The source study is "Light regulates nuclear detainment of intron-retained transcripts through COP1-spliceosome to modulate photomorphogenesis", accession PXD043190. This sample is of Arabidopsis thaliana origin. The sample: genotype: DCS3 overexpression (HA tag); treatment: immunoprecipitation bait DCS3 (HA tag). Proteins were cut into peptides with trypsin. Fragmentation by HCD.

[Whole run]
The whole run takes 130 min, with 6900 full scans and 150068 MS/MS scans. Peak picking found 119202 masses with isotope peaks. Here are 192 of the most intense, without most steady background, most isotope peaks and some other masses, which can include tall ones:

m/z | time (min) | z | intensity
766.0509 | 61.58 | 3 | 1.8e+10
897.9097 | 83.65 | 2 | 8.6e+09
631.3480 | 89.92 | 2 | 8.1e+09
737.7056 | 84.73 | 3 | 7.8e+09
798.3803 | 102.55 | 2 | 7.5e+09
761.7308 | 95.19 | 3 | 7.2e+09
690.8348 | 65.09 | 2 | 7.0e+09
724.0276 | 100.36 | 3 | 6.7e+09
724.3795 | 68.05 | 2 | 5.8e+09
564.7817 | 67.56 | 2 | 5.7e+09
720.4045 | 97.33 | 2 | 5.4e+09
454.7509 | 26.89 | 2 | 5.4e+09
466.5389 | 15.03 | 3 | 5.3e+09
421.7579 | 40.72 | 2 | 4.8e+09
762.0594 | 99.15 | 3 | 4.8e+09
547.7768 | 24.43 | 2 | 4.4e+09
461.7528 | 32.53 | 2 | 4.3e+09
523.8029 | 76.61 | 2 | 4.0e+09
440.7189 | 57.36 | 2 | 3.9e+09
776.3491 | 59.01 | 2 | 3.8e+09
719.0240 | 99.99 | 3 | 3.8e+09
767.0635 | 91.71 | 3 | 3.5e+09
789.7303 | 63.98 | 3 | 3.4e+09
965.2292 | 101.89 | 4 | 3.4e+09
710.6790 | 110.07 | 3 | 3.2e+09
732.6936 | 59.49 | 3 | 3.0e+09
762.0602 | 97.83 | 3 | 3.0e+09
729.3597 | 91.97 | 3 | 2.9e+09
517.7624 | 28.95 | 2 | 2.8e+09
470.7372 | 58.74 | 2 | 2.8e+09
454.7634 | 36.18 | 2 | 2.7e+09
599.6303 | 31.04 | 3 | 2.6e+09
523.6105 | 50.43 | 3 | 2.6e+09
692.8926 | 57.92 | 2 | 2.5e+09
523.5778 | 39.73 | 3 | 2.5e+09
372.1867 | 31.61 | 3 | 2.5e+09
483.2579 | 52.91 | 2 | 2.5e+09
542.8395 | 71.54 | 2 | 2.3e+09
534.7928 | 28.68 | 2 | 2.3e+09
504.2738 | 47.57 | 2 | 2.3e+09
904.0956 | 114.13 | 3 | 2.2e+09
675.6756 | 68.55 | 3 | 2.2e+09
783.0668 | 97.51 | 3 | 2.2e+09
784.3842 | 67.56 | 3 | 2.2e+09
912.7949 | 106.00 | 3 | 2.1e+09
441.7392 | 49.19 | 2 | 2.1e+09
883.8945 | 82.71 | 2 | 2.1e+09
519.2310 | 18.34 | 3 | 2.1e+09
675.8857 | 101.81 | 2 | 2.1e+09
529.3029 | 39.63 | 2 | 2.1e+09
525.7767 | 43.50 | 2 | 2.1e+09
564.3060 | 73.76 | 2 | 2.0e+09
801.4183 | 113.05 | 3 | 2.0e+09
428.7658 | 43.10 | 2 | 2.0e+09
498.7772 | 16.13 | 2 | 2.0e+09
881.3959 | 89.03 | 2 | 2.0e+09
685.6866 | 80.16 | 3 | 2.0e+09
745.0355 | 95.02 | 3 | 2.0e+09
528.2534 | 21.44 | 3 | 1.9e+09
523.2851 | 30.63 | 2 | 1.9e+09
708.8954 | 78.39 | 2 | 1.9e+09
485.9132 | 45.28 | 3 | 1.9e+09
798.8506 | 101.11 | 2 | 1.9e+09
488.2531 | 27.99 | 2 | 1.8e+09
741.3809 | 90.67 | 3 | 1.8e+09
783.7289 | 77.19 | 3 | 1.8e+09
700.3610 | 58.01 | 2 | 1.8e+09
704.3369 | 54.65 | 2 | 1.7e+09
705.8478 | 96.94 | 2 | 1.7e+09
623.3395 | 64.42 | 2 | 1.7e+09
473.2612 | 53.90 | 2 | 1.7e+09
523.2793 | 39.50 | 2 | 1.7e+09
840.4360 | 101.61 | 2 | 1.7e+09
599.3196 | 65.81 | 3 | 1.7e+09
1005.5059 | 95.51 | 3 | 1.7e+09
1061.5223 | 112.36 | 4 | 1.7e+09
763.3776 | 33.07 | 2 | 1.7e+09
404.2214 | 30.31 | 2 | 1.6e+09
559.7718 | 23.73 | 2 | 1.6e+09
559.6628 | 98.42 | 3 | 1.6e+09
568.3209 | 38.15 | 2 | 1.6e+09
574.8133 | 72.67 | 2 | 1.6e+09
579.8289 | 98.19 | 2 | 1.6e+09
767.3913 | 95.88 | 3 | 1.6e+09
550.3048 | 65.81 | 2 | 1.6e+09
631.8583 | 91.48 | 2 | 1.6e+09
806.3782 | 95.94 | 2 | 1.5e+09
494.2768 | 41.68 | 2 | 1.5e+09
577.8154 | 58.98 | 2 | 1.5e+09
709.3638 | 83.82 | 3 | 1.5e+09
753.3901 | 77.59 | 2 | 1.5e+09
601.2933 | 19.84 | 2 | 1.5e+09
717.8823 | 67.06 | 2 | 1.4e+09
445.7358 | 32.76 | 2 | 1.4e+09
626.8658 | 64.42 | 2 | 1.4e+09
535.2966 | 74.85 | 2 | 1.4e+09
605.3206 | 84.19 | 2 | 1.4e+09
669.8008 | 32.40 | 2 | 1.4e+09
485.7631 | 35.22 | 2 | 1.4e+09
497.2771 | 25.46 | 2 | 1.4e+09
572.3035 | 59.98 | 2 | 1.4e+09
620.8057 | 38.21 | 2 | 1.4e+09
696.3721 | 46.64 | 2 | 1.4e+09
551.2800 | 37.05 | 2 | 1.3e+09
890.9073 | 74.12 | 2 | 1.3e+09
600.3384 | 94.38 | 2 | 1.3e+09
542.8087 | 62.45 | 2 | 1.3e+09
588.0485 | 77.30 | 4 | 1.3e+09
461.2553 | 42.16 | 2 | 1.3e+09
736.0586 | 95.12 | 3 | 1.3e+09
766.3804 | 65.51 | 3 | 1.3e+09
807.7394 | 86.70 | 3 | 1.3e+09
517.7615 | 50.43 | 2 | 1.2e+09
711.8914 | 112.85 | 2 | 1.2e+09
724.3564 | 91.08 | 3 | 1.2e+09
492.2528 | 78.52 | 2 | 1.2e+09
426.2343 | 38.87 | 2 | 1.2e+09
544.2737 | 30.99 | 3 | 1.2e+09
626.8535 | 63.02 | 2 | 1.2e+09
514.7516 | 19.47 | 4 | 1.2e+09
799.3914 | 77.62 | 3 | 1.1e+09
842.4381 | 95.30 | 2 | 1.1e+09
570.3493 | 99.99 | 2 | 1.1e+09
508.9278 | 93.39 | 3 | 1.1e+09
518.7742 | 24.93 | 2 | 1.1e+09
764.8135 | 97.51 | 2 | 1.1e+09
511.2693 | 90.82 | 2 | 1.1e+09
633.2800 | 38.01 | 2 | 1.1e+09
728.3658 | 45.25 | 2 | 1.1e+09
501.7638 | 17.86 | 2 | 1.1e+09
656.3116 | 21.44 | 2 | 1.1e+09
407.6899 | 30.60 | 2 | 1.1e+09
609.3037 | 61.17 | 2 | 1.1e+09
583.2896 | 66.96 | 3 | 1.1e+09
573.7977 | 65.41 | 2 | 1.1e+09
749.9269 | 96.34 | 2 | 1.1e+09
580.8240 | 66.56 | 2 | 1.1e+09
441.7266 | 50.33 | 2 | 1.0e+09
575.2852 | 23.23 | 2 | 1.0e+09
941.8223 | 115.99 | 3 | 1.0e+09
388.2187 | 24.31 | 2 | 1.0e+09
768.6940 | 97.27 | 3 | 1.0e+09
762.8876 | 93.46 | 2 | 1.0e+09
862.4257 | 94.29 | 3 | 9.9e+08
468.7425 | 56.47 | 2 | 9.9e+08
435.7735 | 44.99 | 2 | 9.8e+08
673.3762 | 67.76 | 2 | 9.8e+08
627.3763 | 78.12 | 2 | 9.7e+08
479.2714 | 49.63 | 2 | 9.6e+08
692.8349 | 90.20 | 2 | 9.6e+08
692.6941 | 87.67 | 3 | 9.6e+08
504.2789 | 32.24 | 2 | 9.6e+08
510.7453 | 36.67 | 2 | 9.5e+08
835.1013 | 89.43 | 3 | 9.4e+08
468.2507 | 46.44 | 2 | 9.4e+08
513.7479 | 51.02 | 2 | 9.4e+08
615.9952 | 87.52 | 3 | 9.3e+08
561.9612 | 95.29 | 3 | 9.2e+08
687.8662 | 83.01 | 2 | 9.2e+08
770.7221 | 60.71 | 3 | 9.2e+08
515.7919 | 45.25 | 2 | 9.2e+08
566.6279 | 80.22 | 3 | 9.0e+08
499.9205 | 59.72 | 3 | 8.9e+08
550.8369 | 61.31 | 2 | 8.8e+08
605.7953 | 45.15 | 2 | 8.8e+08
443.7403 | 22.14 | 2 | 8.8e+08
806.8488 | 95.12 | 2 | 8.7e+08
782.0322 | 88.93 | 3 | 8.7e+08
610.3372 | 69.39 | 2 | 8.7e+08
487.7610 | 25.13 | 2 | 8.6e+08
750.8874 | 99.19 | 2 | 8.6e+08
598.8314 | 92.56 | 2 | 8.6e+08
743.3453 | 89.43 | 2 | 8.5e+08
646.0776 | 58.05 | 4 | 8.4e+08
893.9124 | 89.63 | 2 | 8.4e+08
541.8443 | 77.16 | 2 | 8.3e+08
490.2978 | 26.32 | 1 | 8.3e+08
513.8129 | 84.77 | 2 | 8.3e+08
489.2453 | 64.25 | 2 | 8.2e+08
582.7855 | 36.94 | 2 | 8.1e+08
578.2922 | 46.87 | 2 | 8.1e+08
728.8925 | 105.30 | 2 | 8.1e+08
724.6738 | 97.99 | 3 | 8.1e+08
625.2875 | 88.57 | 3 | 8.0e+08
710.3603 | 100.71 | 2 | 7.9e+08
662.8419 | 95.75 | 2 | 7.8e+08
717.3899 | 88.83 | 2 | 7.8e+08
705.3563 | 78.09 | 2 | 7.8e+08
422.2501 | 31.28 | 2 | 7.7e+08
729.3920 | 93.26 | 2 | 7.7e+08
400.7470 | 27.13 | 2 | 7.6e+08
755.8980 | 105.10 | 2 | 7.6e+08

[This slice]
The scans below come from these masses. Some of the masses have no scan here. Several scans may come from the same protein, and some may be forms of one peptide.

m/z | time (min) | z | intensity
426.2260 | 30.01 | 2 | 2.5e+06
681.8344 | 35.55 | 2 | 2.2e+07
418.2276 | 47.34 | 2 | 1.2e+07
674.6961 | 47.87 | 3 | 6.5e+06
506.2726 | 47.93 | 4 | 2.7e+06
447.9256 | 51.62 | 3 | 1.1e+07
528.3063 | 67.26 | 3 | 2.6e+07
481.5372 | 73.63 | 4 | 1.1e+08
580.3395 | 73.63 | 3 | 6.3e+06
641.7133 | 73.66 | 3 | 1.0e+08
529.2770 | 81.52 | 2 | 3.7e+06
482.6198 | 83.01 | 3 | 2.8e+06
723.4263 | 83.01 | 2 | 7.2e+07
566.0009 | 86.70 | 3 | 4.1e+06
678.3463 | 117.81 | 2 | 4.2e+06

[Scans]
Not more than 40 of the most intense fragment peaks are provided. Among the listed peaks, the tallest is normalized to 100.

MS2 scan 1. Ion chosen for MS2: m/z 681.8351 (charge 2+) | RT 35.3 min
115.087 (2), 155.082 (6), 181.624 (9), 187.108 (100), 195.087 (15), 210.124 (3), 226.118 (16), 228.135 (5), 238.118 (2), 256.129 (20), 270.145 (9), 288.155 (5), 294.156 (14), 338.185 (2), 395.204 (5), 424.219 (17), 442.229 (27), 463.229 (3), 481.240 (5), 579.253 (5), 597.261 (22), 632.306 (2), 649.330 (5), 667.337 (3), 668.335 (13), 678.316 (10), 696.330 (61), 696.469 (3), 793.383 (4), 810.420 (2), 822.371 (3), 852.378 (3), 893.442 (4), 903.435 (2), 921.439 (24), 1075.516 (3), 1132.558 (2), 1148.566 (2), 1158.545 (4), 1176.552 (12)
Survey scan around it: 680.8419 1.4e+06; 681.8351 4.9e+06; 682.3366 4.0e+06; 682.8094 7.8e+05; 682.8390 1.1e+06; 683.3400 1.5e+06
Peak annotations:
internal PG: 155.08
y2: 187.11
b2: 195.09
internal PQ: 226.12
internal PGT-H2O: 238.12
internal PGT: 256.13
y3-H2O: 270.15
y3: 288.16
b3: 294.16
b4: 395.20
y5-H2O: 424.22
y5: 442.23
internal PQPGT: 481.24
b6-H2O: 579.25
b6: 597.26
y7-H2O: 649.33
y7: 667.34
a7: 668.34
b7-H2O: 678.32
b7: 696.33
b8: 793.38
a9: 893.44
b9-H2O: 903.44
b9: 921.44
b11: 1075.52
a12: 1148.57
b12-H2O: 1158.55
b12: 1176.55
Sequence: GHVTSDVPQPGTPA
ID confidence: near certain

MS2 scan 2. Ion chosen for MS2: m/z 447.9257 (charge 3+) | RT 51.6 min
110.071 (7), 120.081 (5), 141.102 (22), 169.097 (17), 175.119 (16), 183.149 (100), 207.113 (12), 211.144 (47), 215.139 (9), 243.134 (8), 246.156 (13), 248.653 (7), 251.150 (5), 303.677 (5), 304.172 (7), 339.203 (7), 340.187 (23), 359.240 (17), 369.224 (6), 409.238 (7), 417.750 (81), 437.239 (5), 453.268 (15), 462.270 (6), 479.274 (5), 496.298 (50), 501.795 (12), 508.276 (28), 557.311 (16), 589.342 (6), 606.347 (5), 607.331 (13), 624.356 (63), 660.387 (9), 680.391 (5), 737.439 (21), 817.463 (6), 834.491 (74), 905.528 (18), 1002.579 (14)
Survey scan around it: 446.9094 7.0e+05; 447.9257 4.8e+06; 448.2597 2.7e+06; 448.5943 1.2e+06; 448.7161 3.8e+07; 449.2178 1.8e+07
Peak annotations:
imm(H): 110.07
internal PA-CO: 141.10
internal PA: 169.10
y1: 175.12
a2: 183.15
b2: 211.14
internal LE-CO: 215.14
internal LE: 243.13
y2: 246.16
y4(2+): 248.65
internal HL: 251.15
y5-NH3(2+): 304.17
internal PIQ: 339.20
b3: 340.19
y3: 359.24
y6(2+): 369.22
y7-NH3(2+): 409.24
y7(2+): 417.75
b4: 437.24
y8(2+): 453.27
y4-NH3: 479.27
y4: 496.30
y9(2+): 501.80
b5: 508.28
y10-H2O(2+): 557.31
internal PIQHL: 589.34
y5-NH3: 607.33
y5: 624.36
y6: 737.44
y7-NH3: 817.46
y7: 834.49
y8: 905.53
y9: 1002.58
Sequence: PLEPAPIQHLAR
ID confidence: near certain

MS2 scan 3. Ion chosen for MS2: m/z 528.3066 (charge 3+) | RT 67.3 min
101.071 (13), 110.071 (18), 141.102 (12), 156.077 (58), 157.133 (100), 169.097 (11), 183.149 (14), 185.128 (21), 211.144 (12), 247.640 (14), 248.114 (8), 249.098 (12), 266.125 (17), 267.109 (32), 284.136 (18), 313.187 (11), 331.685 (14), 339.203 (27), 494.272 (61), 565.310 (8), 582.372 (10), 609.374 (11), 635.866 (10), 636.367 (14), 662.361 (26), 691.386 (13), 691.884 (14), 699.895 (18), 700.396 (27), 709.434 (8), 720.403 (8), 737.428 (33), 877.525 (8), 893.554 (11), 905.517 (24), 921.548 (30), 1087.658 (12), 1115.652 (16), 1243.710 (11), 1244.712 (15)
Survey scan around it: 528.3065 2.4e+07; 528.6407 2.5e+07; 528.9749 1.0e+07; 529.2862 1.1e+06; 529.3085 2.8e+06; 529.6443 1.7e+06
Peak annotations:
imm(Q): 101.07
imm(H): 110.07
internal PA-CO: 141.10
y1: 156.08
a2: 157.13
internal PA: 169.10
internal PL-CO: 183.15
b2: 185.13
internal PL: 211.14
y4(2+): 247.64
y2-H2O: 266.13
y2-NH3: 267.11
y2: 284.14
b3: 313.19
y6(2+): 331.69
internal PIQ: 339.20
y4: 494.27
y5: 565.31
b5: 582.37
y11(2+): 635.87
y11(2+)+i: 636.37
y6: 662.36
y12-NH3(2+): 691.39
y12-NH3(2+)+i: 691.88
y12(2+): 699.90
y12(2+)+i: 700.40
a8: 893.55
b8: 921.55
Sequence: AIQLRPLEPAPIQH
ID confidence: near certain

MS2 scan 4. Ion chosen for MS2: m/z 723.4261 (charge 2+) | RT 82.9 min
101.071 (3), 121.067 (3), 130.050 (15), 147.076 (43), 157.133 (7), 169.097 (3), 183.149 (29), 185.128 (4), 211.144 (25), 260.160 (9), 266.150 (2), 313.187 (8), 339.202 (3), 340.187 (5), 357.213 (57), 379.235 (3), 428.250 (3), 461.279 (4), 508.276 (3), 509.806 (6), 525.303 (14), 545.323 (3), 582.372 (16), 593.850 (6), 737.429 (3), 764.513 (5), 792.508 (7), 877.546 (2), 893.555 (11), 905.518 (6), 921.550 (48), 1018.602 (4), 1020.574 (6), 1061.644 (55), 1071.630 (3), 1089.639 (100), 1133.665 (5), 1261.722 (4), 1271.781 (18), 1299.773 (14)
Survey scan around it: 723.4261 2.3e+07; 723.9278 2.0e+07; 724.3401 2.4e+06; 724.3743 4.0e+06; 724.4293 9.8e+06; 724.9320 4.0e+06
Relative to scan 3, this peptide measures about 137.06 Da lighter. The peaks in common include that scan's b2, b3, b5 and b8. Moved by the same mass: scan 3's y2 to 147.08 (y1 here), y4 to 357.21 (y3 here), y5 to 428.25 (y4 here), y6 to 525.30 (y5 here).
Peak annotations:
imm(Q): 101.07
y1-NH3: 130.05
y1: 147.08
a2: 157.13
internal PA: 169.10
internal PL-CO: 183.15
b2: 185.13
internal PL: 211.14
y2: 260.16
internal PAP: 266.15
b3: 313.19
y3-H2O: 339.20
y3-NH3: 340.19
y3: 357.21
internal PAPI: 379.24
y4: 428.25
b8(2+): 461.28
y5-NH3: 508.28
b9(2+): 509.81
y5: 525.30
b10(2+): 545.32
b5: 582.37
b11(2+): 593.85
a7: 764.51
b7: 792.51
a8: 893.56
b8: 921.55
b9: 1018.60
y9: 1020.57
a10: 1061.64
b10-H2O: 1071.63
b10: 1089.64
y10: 1133.67
y11: 1261.72
a12: 1271.78
b12: 1299.77
Sequence: AIQLRPLEPAPIQ
ID confidence: near certain

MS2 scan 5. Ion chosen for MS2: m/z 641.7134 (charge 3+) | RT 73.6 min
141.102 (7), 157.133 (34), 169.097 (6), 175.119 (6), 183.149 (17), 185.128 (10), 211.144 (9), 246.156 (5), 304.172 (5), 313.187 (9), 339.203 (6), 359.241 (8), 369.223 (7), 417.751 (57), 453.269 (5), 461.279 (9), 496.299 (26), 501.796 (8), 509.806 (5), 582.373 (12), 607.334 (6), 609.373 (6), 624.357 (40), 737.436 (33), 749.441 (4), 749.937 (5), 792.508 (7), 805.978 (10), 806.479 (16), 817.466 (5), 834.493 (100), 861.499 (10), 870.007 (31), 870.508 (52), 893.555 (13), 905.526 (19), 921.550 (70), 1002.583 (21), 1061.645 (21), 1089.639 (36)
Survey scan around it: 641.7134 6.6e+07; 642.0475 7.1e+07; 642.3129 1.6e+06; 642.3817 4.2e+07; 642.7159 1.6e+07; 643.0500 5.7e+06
Compared with scan 3, the neutral mass is about 340.22 Da heavier. The peaks in common include scan 3's b2, b3, b5 and b8. Moved by the same mass, divided by the ion's charge: scan 3's y1 to 496.30 (y4 here), y2 to 624.36 (y5 here), y4 to 834.49 (y7 here), y4(2+) to 417.75 (y7(2+) here), y5 to 905.53 (y8 here).
Peak annotations:
internal PA-CO: 141.10
a2: 157.13
internal PA: 169.10
y1: 175.12
internal PL-CO: 183.15
b2: 185.13
internal PL: 211.14
y2: 246.16
y5-NH3(2+): 304.17
b3: 313.19
internal PIQ: 339.20
y3: 359.24
y6(2+): 369.22
y7(2+): 417.75
y8(2+): 453.27
b8(2+): 461.28
y4: 496.30
y9(2+): 501.80
b9(2+): 509.81
b5: 582.37
y5-NH3: 607.33
y5: 624.36
y6: 737.44
y13(2+): 749.44
y13(2+)+i: 749.94
b7: 792.51
y14(2+): 805.98
y14(2+)+i: 806.48
y7-NH3: 817.47
y7: 834.49
y15-NH3(2+): 861.50
y15(2+): 870.01
y15(2+)+i: 870.51
a8: 893.56
y8: 905.53
b8: 921.55
y9: 1002.58
a10: 1061.65
b10: 1089.64
Sequence: AIQLRPLEPAPIQHLAR
ID confidence: near certain

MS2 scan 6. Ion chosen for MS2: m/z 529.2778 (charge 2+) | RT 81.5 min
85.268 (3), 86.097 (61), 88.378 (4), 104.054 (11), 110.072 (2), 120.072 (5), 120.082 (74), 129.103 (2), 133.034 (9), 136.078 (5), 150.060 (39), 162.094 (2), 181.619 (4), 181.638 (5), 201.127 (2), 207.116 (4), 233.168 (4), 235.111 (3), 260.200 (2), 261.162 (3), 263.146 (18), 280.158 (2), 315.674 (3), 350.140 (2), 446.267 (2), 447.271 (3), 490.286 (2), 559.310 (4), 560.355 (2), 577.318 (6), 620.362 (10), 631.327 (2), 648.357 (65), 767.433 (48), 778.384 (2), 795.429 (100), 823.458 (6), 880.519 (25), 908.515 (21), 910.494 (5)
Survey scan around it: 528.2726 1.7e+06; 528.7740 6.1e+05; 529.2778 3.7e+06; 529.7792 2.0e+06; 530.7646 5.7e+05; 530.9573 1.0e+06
Peak annotations:
imm(L/I): 86.10
imm(M): 104.05
imm(F): 120.08
imm(Y): 136.08
y1: 150.06
internal AY-CO: 207.12
internal FL-CO: 233.17
internal AY: 235.11
internal FL: 261.16
y2: 263.15
b5-H2O(2+): 280.16
b6-H2O(2+): 315.67
b4: 490.29
b5-H2O: 559.31
b5: 577.32
a6: 620.36
b6-NH3: 631.33
b6: 648.36
a7: 767.43
b7: 795.43
a8: 880.52
b8: 908.52
Sequence: RVAYSAFLM
ID confidence: near certain

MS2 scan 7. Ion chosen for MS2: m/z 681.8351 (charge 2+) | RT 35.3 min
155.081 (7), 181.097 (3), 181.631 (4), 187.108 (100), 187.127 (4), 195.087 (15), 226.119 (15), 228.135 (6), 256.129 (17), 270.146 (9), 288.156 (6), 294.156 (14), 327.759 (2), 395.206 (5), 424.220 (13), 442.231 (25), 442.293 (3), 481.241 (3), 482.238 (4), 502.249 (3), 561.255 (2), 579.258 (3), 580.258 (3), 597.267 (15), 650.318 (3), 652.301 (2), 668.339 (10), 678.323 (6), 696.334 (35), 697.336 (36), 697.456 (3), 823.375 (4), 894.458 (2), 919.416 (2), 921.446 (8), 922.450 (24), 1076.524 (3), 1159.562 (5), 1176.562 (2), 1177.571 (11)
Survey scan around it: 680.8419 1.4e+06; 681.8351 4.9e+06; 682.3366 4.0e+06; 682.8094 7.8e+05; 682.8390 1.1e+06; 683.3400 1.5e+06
The same precursor as scan 1 and at about the same time. The peaks in common include that scan's b4, b6, b7, b9, b12, y2, y3 and y5.
Peak annotations:
internal PG: 155.08
y2: 187.11
b2: 195.09
internal PQ: 226.12
internal PGT: 256.13
y3-H2O: 270.15
y3: 288.16
b3: 294.16
b4: 395.21
y5-H2O: 424.22
y5: 442.23
internal PQPGT: 481.24
b5: 482.24
b6-H2O: 579.26
b6: 597.27
y7-NH3: 650.32
a7: 668.34
b7-H2O: 678.32
b7: 696.33
b9: 921.45
b12: 1176.56
Sequence: GHVTSDVPQPGTPA
ID confidence: near certain

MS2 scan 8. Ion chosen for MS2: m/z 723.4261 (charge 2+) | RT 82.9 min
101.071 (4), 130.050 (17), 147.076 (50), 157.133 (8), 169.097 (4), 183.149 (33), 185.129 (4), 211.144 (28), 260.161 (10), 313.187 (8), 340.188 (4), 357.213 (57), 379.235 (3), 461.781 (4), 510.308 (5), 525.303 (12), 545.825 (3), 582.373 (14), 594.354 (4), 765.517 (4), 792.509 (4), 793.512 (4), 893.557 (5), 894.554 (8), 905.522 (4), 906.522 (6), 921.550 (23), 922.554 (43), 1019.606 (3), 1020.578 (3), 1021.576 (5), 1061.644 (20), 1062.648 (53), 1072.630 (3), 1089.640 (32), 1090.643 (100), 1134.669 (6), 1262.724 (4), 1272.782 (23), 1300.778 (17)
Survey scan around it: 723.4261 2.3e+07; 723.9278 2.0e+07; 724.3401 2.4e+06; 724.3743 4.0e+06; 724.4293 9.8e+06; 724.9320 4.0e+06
The same precursor as scan 4 and at about the same time. The peaks in common include scan 4's b7, b8, b10, y1, y2, y3, y5 and y9.
Peak annotations:
imm(Q): 101.07
y1-NH3: 130.05
y1: 147.08
a2: 157.13
b2: 185.13
y2: 260.16
b3: 313.19
y3-NH3: 340.19
y3: 357.21
internal PAPI: 379.24
y5: 525.30
b5: 582.37
b7: 792.51
a8: 893.56
b8: 921.55
y9: 1020.58
a10: 1061.64
b10: 1089.64
Sequence: AIQLRPLEPAPIQ
ID confidence: near certain

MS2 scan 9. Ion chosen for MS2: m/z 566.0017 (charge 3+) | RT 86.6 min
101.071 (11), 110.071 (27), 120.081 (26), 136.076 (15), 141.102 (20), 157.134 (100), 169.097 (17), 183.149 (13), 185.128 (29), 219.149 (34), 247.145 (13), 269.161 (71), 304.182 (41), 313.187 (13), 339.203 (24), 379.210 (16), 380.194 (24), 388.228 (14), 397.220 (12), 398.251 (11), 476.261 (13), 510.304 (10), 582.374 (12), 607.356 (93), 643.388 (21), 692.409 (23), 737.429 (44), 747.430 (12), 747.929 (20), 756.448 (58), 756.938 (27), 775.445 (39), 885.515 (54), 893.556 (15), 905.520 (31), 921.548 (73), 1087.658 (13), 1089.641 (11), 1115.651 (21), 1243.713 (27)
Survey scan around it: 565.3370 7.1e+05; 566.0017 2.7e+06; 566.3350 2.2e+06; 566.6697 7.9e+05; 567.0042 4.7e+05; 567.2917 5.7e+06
Relative to scan 3, the neutral mass is about 113.09 Da heavier. Shared peaks include scan 3's b2, b3, b5 and b8. Moved by the same mass, divided by the ion's charge: scan 3's y1 to 269.16 (y2 here), y2 to 397.22 (y3 here), y4 to 607.36 (y5 here), y4(2+) to 304.18 (y5(2+) here), y6 to 775.45 (y7 here).
Peak annotations:
imm(Q): 101.07
imm(H): 110.07
internal PA-CO: 141.10
a2: 157.13
internal PA: 169.10
b2: 185.13
y4-NH3(2+): 247.15
y2: 269.16
y5(2+): 304.18
b3: 313.19
internal PIQ: 339.20
y3-H2O: 379.21
y3-NH3: 380.19
y7(2+): 388.23
y3: 397.22
internal QLR: 398.25
internal PIQH: 476.26
y4: 510.30
b5: 582.37
y5: 607.36
y12(2+): 692.41
y13-H2O(2+): 747.43
y13-NH3(2+): 747.93
y7: 775.45
a8: 893.56
b8: 921.55
b10: 1089.64
Sequence: AIQLRPLEPAPIQHL
ID confidence: near certain

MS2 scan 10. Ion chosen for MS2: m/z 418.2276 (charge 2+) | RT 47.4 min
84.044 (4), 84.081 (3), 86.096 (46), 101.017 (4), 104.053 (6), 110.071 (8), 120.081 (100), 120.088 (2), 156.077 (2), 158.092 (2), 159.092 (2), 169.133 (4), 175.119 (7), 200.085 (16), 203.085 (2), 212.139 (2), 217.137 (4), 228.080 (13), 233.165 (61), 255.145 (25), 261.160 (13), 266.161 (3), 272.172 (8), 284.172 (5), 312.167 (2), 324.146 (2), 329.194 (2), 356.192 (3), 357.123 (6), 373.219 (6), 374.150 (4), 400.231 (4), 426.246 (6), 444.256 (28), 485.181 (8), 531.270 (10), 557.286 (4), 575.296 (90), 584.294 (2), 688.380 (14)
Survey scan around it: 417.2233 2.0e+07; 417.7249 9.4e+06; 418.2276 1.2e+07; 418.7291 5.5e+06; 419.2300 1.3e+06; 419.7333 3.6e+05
Peak annotations:
imm(L/I): 86.10
imm(M): 104.05
imm(F): 120.08
y1-NH3: 158.09
y1: 175.12
internal MA: 203.09
a2: 233.17
y2-NH3: 255.15
b2: 261.16
y2: 272.17
y3-NH3: 356.19
y3: 373.22
y4-H2O: 426.25
y4: 444.26
y5-H2O: 557.29
y5: 575.30
y6: 688.38
Sequence: FLMATPR
ID confidence: near certain

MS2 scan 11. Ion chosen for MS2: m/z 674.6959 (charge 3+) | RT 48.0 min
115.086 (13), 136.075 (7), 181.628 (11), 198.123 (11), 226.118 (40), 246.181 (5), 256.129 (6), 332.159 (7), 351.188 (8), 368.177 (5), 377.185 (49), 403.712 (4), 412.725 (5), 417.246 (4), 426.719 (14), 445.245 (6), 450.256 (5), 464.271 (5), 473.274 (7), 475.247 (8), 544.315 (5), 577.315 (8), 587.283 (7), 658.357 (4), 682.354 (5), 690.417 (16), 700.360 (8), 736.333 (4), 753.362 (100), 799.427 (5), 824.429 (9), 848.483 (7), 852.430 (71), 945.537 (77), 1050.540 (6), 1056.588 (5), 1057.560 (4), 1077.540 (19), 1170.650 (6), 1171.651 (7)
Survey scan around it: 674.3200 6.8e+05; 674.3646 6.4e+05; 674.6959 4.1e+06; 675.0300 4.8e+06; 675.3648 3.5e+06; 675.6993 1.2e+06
Peak annotations:
imm(Y): 136.08
internal PQ-CO: 198.12
internal PQ: 226.12
y2: 246.18
internal PGT: 256.13
internal PAY: 332.16
b3: 351.19
b7-H2O(2+): 368.18
b7(2+): 377.19
b8(2+): 426.72
internal PAYI: 445.25
b4: 450.26
y9-H2O(2+): 464.27
y9(2+): 473.27
b9(2+): 475.25
internal PAYIV: 544.32
y11-NH3(2+): 577.32
internal PGTPAY: 587.28
y6: 690.42
b7-NH3: 736.33
b7: 753.36
y8: 848.48
b8: 852.43
y9: 945.54
b10: 1077.54
y11: 1170.65
y11+i: 1171.65
Sequence: RGHVTSDVPQPGTPAYIVK
ID confidence: near certain

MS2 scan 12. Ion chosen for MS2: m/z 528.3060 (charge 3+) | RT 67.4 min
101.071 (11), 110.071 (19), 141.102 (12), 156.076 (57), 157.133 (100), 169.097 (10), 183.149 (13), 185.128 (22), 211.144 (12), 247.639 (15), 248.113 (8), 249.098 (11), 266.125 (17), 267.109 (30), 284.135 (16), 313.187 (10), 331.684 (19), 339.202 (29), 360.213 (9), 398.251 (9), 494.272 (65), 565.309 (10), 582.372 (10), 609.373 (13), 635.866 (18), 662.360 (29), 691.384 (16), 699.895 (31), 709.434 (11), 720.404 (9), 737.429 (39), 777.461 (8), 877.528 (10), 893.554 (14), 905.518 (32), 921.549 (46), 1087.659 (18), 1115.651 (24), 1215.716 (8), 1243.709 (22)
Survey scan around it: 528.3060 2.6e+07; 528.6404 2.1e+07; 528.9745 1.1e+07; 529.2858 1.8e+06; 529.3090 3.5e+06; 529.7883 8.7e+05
Same precursor as scan 3 and at about the same time. Shared peaks include that scan's y2, y4, y4(2+), y5, y6, y6(2+), y11(2+) and y12(2+).
Peak annotations:
imm(Q): 101.07
imm(H): 110.07
internal PA-CO: 141.10
y1: 156.08
a2: 157.13
internal PA: 169.10
internal PL-CO: 183.15
b2: 185.13
internal PL: 211.14
y4(2+): 247.64
y2-H2O: 266.13
y2-NH3: 267.11
y2: 284.14
b3: 313.19
y6(2+): 331.68
internal PIQ: 339.20
internal QLR: 398.25
y4: 494.27
y5: 565.31
b5: 582.37
y11(2+): 635.87
y6: 662.36
y12-NH3(2+): 691.38
y12(2+): 699.90
a8: 893.55
b8: 921.55
Sequence: AIQLRPLEPAPIQH
ID confidence: near certain

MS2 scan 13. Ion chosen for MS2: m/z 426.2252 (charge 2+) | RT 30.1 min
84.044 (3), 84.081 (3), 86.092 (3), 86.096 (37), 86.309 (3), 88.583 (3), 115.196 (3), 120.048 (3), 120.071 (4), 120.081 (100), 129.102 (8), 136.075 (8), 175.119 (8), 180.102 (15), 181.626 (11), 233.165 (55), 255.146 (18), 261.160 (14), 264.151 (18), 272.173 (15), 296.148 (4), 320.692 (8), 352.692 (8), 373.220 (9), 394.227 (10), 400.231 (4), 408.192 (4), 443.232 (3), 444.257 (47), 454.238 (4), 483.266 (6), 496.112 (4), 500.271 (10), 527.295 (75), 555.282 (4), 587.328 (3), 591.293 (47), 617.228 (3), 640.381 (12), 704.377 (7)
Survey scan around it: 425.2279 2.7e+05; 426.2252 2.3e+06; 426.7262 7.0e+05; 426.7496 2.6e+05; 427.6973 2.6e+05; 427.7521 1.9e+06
Relative to scan 10, the neutral mass is about 16.00 Da heavier. Shared peaks include that scan's b2, y1, y2, y3 and y4. Shifted by that mass: that scan's y5 to 591.29, y6 to 704.38.
Peak annotations:
imm(L/I): 86.10
imm(F): 120.08
y1: 175.12
a2: 233.17
y2-NH3: 255.15
b2: 261.16
y5-CH4SO(2+): 264.15
y2: 272.17
y5(2+): 296.15
y6-CH4SO(2+): 320.69
y6(2+): 352.69
y3: 373.22
precursor-CH4SO(2+): 394.23
b3: 408.19
y4: 444.26
y5-CH4SO: 527.30
y5: 591.29
y6-CH4SO: 640.38
y6: 704.38
Sequence: FLM(ox)ATPR
ID confidence: near certain

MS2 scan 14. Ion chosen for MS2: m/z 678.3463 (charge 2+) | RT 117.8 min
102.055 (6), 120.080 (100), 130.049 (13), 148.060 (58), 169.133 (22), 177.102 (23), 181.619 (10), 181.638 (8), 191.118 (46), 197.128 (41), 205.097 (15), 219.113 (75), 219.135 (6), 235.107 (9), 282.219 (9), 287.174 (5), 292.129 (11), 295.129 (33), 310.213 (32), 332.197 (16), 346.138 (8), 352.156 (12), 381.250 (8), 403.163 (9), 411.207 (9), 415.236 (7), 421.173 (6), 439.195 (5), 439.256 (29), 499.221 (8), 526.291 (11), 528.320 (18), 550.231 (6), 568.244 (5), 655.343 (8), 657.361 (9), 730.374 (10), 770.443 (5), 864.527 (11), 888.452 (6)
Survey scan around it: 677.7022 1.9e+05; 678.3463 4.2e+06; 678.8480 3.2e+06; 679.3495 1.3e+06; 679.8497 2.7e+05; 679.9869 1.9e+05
Peak annotations:
imm(E): 102.06
imm(F): 120.08
y1-H2O: 130.05
y1: 148.06
internal PV-CO: 169.13
internal FG-CO: 177.10
a2: 191.12
internal PV: 197.13
internal FG: 205.10
b2: 219.11
internal SF: 235.11
internal SFG: 292.13
y2: 295.13
internal LPV: 310.21
b3: 332.20
y3: 352.16
internal ESFG: 421.17
internal SFGF: 439.20
internal PVIE: 439.26
y4: 499.22
internal PVIES: 526.29
b5: 528.32
y5-H2O: 568.24
b7: 770.44
Sequence: AFLPVIESFGFE
ID confidence: near certain

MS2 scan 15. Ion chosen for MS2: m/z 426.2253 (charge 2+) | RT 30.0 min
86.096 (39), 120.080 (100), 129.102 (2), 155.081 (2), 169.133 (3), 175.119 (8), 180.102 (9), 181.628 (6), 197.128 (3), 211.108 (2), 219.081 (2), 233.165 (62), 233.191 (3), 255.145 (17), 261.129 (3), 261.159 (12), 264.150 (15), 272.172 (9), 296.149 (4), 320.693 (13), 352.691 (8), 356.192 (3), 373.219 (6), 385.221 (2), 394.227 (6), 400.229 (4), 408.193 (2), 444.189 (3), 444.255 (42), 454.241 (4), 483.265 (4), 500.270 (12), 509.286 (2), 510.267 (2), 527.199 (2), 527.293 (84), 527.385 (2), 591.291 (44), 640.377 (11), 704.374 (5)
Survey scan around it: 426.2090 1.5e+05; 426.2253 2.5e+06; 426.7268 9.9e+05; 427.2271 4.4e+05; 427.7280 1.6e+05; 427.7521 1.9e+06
Same precursor as scan 13 and at about the same time. Shared peaks include that scan's y1, y2, y3, y4, y5, y5(2+), y6 and y6(2+).
Peak annotations:
imm(L/I): 86.10
imm(F): 120.08
y1: 175.12
internal M(ox)A: 219.08
a2: 233.17
y2-NH3: 255.15
b2: 261.16
y5-CH4SO(2+): 264.15
y2: 272.17
y5(2+): 296.15
y6-CH4SO(2+): 320.69
y6(2+): 352.69
y3-NH3: 356.19
y3: 373.22
precursor-CH4SO(2+): 394.23
b3: 408.19
y4: 444.26
y5-CH4SO: 527.29
y5: 591.29
y6-CH4SO: 640.38
y6: 704.37
Sequence: FLM(ox)ATPR
ID confidence: near certain

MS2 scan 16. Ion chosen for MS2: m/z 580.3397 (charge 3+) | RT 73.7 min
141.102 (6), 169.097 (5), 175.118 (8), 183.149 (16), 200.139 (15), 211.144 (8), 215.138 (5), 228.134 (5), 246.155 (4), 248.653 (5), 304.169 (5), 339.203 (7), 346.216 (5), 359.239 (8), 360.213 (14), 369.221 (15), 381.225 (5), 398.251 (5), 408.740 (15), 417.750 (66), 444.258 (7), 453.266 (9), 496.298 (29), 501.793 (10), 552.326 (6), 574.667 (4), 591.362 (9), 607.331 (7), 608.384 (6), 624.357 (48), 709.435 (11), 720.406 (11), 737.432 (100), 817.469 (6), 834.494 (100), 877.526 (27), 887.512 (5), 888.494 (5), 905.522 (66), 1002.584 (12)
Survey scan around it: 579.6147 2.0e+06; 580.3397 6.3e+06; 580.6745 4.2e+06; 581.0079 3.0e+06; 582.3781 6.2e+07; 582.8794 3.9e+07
Against scan 5, the neutral mass is about 184.12 Da lighter. The two peak together, so the shorter may have broken off the longer in the ion source. Recurring here: that scan's y1, y2, y3, y4 and y5. Moved by the same mass, divided by the ion's charge: scan 5's b5 to 398.25 (b3 here), b7 to 608.38 (b5 here), b8 to 737.43 (b6 here), b8(2+) to 369.22 (b6(2+) here), b9(2+) to 417.75 (b7(2+) here).
Peak annotations:
internal PA-CO: 141.10
internal PA: 169.10
y1: 175.12
internal PL-CO: 183.15
internal PL: 211.14
y2: 246.16
y4(2+): 248.65
y5-NH3(2+): 304.17
internal PIQ: 339.20
y3: 359.24
b6-H2O(2+): 360.21
b6(2+): 369.22
b3-NH3: 381.23
b3: 398.25
b7-H2O(2+): 408.74
b7(2+): 417.75
b8-H2O(2+): 444.26
b8(2+): 453.27
y4: 496.30
b9(2+): 501.79
precursor-NH3(3+): 574.67
b5-NH3: 591.36
y5-NH3: 607.33
b5: 608.38
y5: 624.36
a6: 709.44
b6-NH3: 720.41
b6: 737.43
b7-NH3: 817.47
b7: 834.49
a8: 877.53
b8-H2O: 887.51
b8-NH3: 888.49
b8: 905.52
b9: 1002.58
Sequence: QLRPLEPAPIQHLAR
ID confidence: near certain

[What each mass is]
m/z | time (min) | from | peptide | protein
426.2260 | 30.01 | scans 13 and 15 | FLM(ox)ATPR | CLO (or a close relative)
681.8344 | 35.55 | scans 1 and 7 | GHVTSDVPQPGTPA | CLO
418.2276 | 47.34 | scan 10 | FLMATPR | CLO (or a close relative)
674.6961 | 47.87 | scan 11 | RGHVTSDVPQPGTPAYIVK | CLO
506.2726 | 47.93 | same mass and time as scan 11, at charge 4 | RGHVTSDVPQPGTPAYIVK | CLO
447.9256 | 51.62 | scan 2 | PLEPAPIQHLAR | CLO (or a close relative)
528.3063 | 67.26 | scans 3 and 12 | AIQLRPLEPAPIQH | CLO (or a close relative)
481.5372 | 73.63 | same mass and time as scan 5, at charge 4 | AIQLRPLEPAPIQHLAR | CLO (or a close relative)
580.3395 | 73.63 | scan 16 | QLRPLEPAPIQHLAR | CLO (or a close relative)
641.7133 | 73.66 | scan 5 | AIQLRPLEPAPIQHLAR | CLO (or a close relative)
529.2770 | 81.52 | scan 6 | RVAYSAFLM | CLO (or a close relative)
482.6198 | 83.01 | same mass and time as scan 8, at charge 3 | AIQLRPLEPAPIQ | CLO (or a close relative)
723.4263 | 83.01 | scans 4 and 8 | AIQLRPLEPAPIQ | CLO (or a close relative)
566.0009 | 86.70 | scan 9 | AIQLRPLEPAPIQHL | CLO (or a close relative)
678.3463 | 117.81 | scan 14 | AFLPVIESFGFE | CLO (or a close relative)

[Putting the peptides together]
- Scans 1, 2, 3, 4, 5, 6, 7, 8, 9, 10, 11, 12, 13, 14, 15 and 16: 11 peptides of 110 kDa U5 small nuclear ribonucleoprotein component CLO (CLO, Q9LNC5). These scans cover residues 828-840, 868-898 and 929-945 of its 987 residues. 9 of the peptides could also come from a close relative.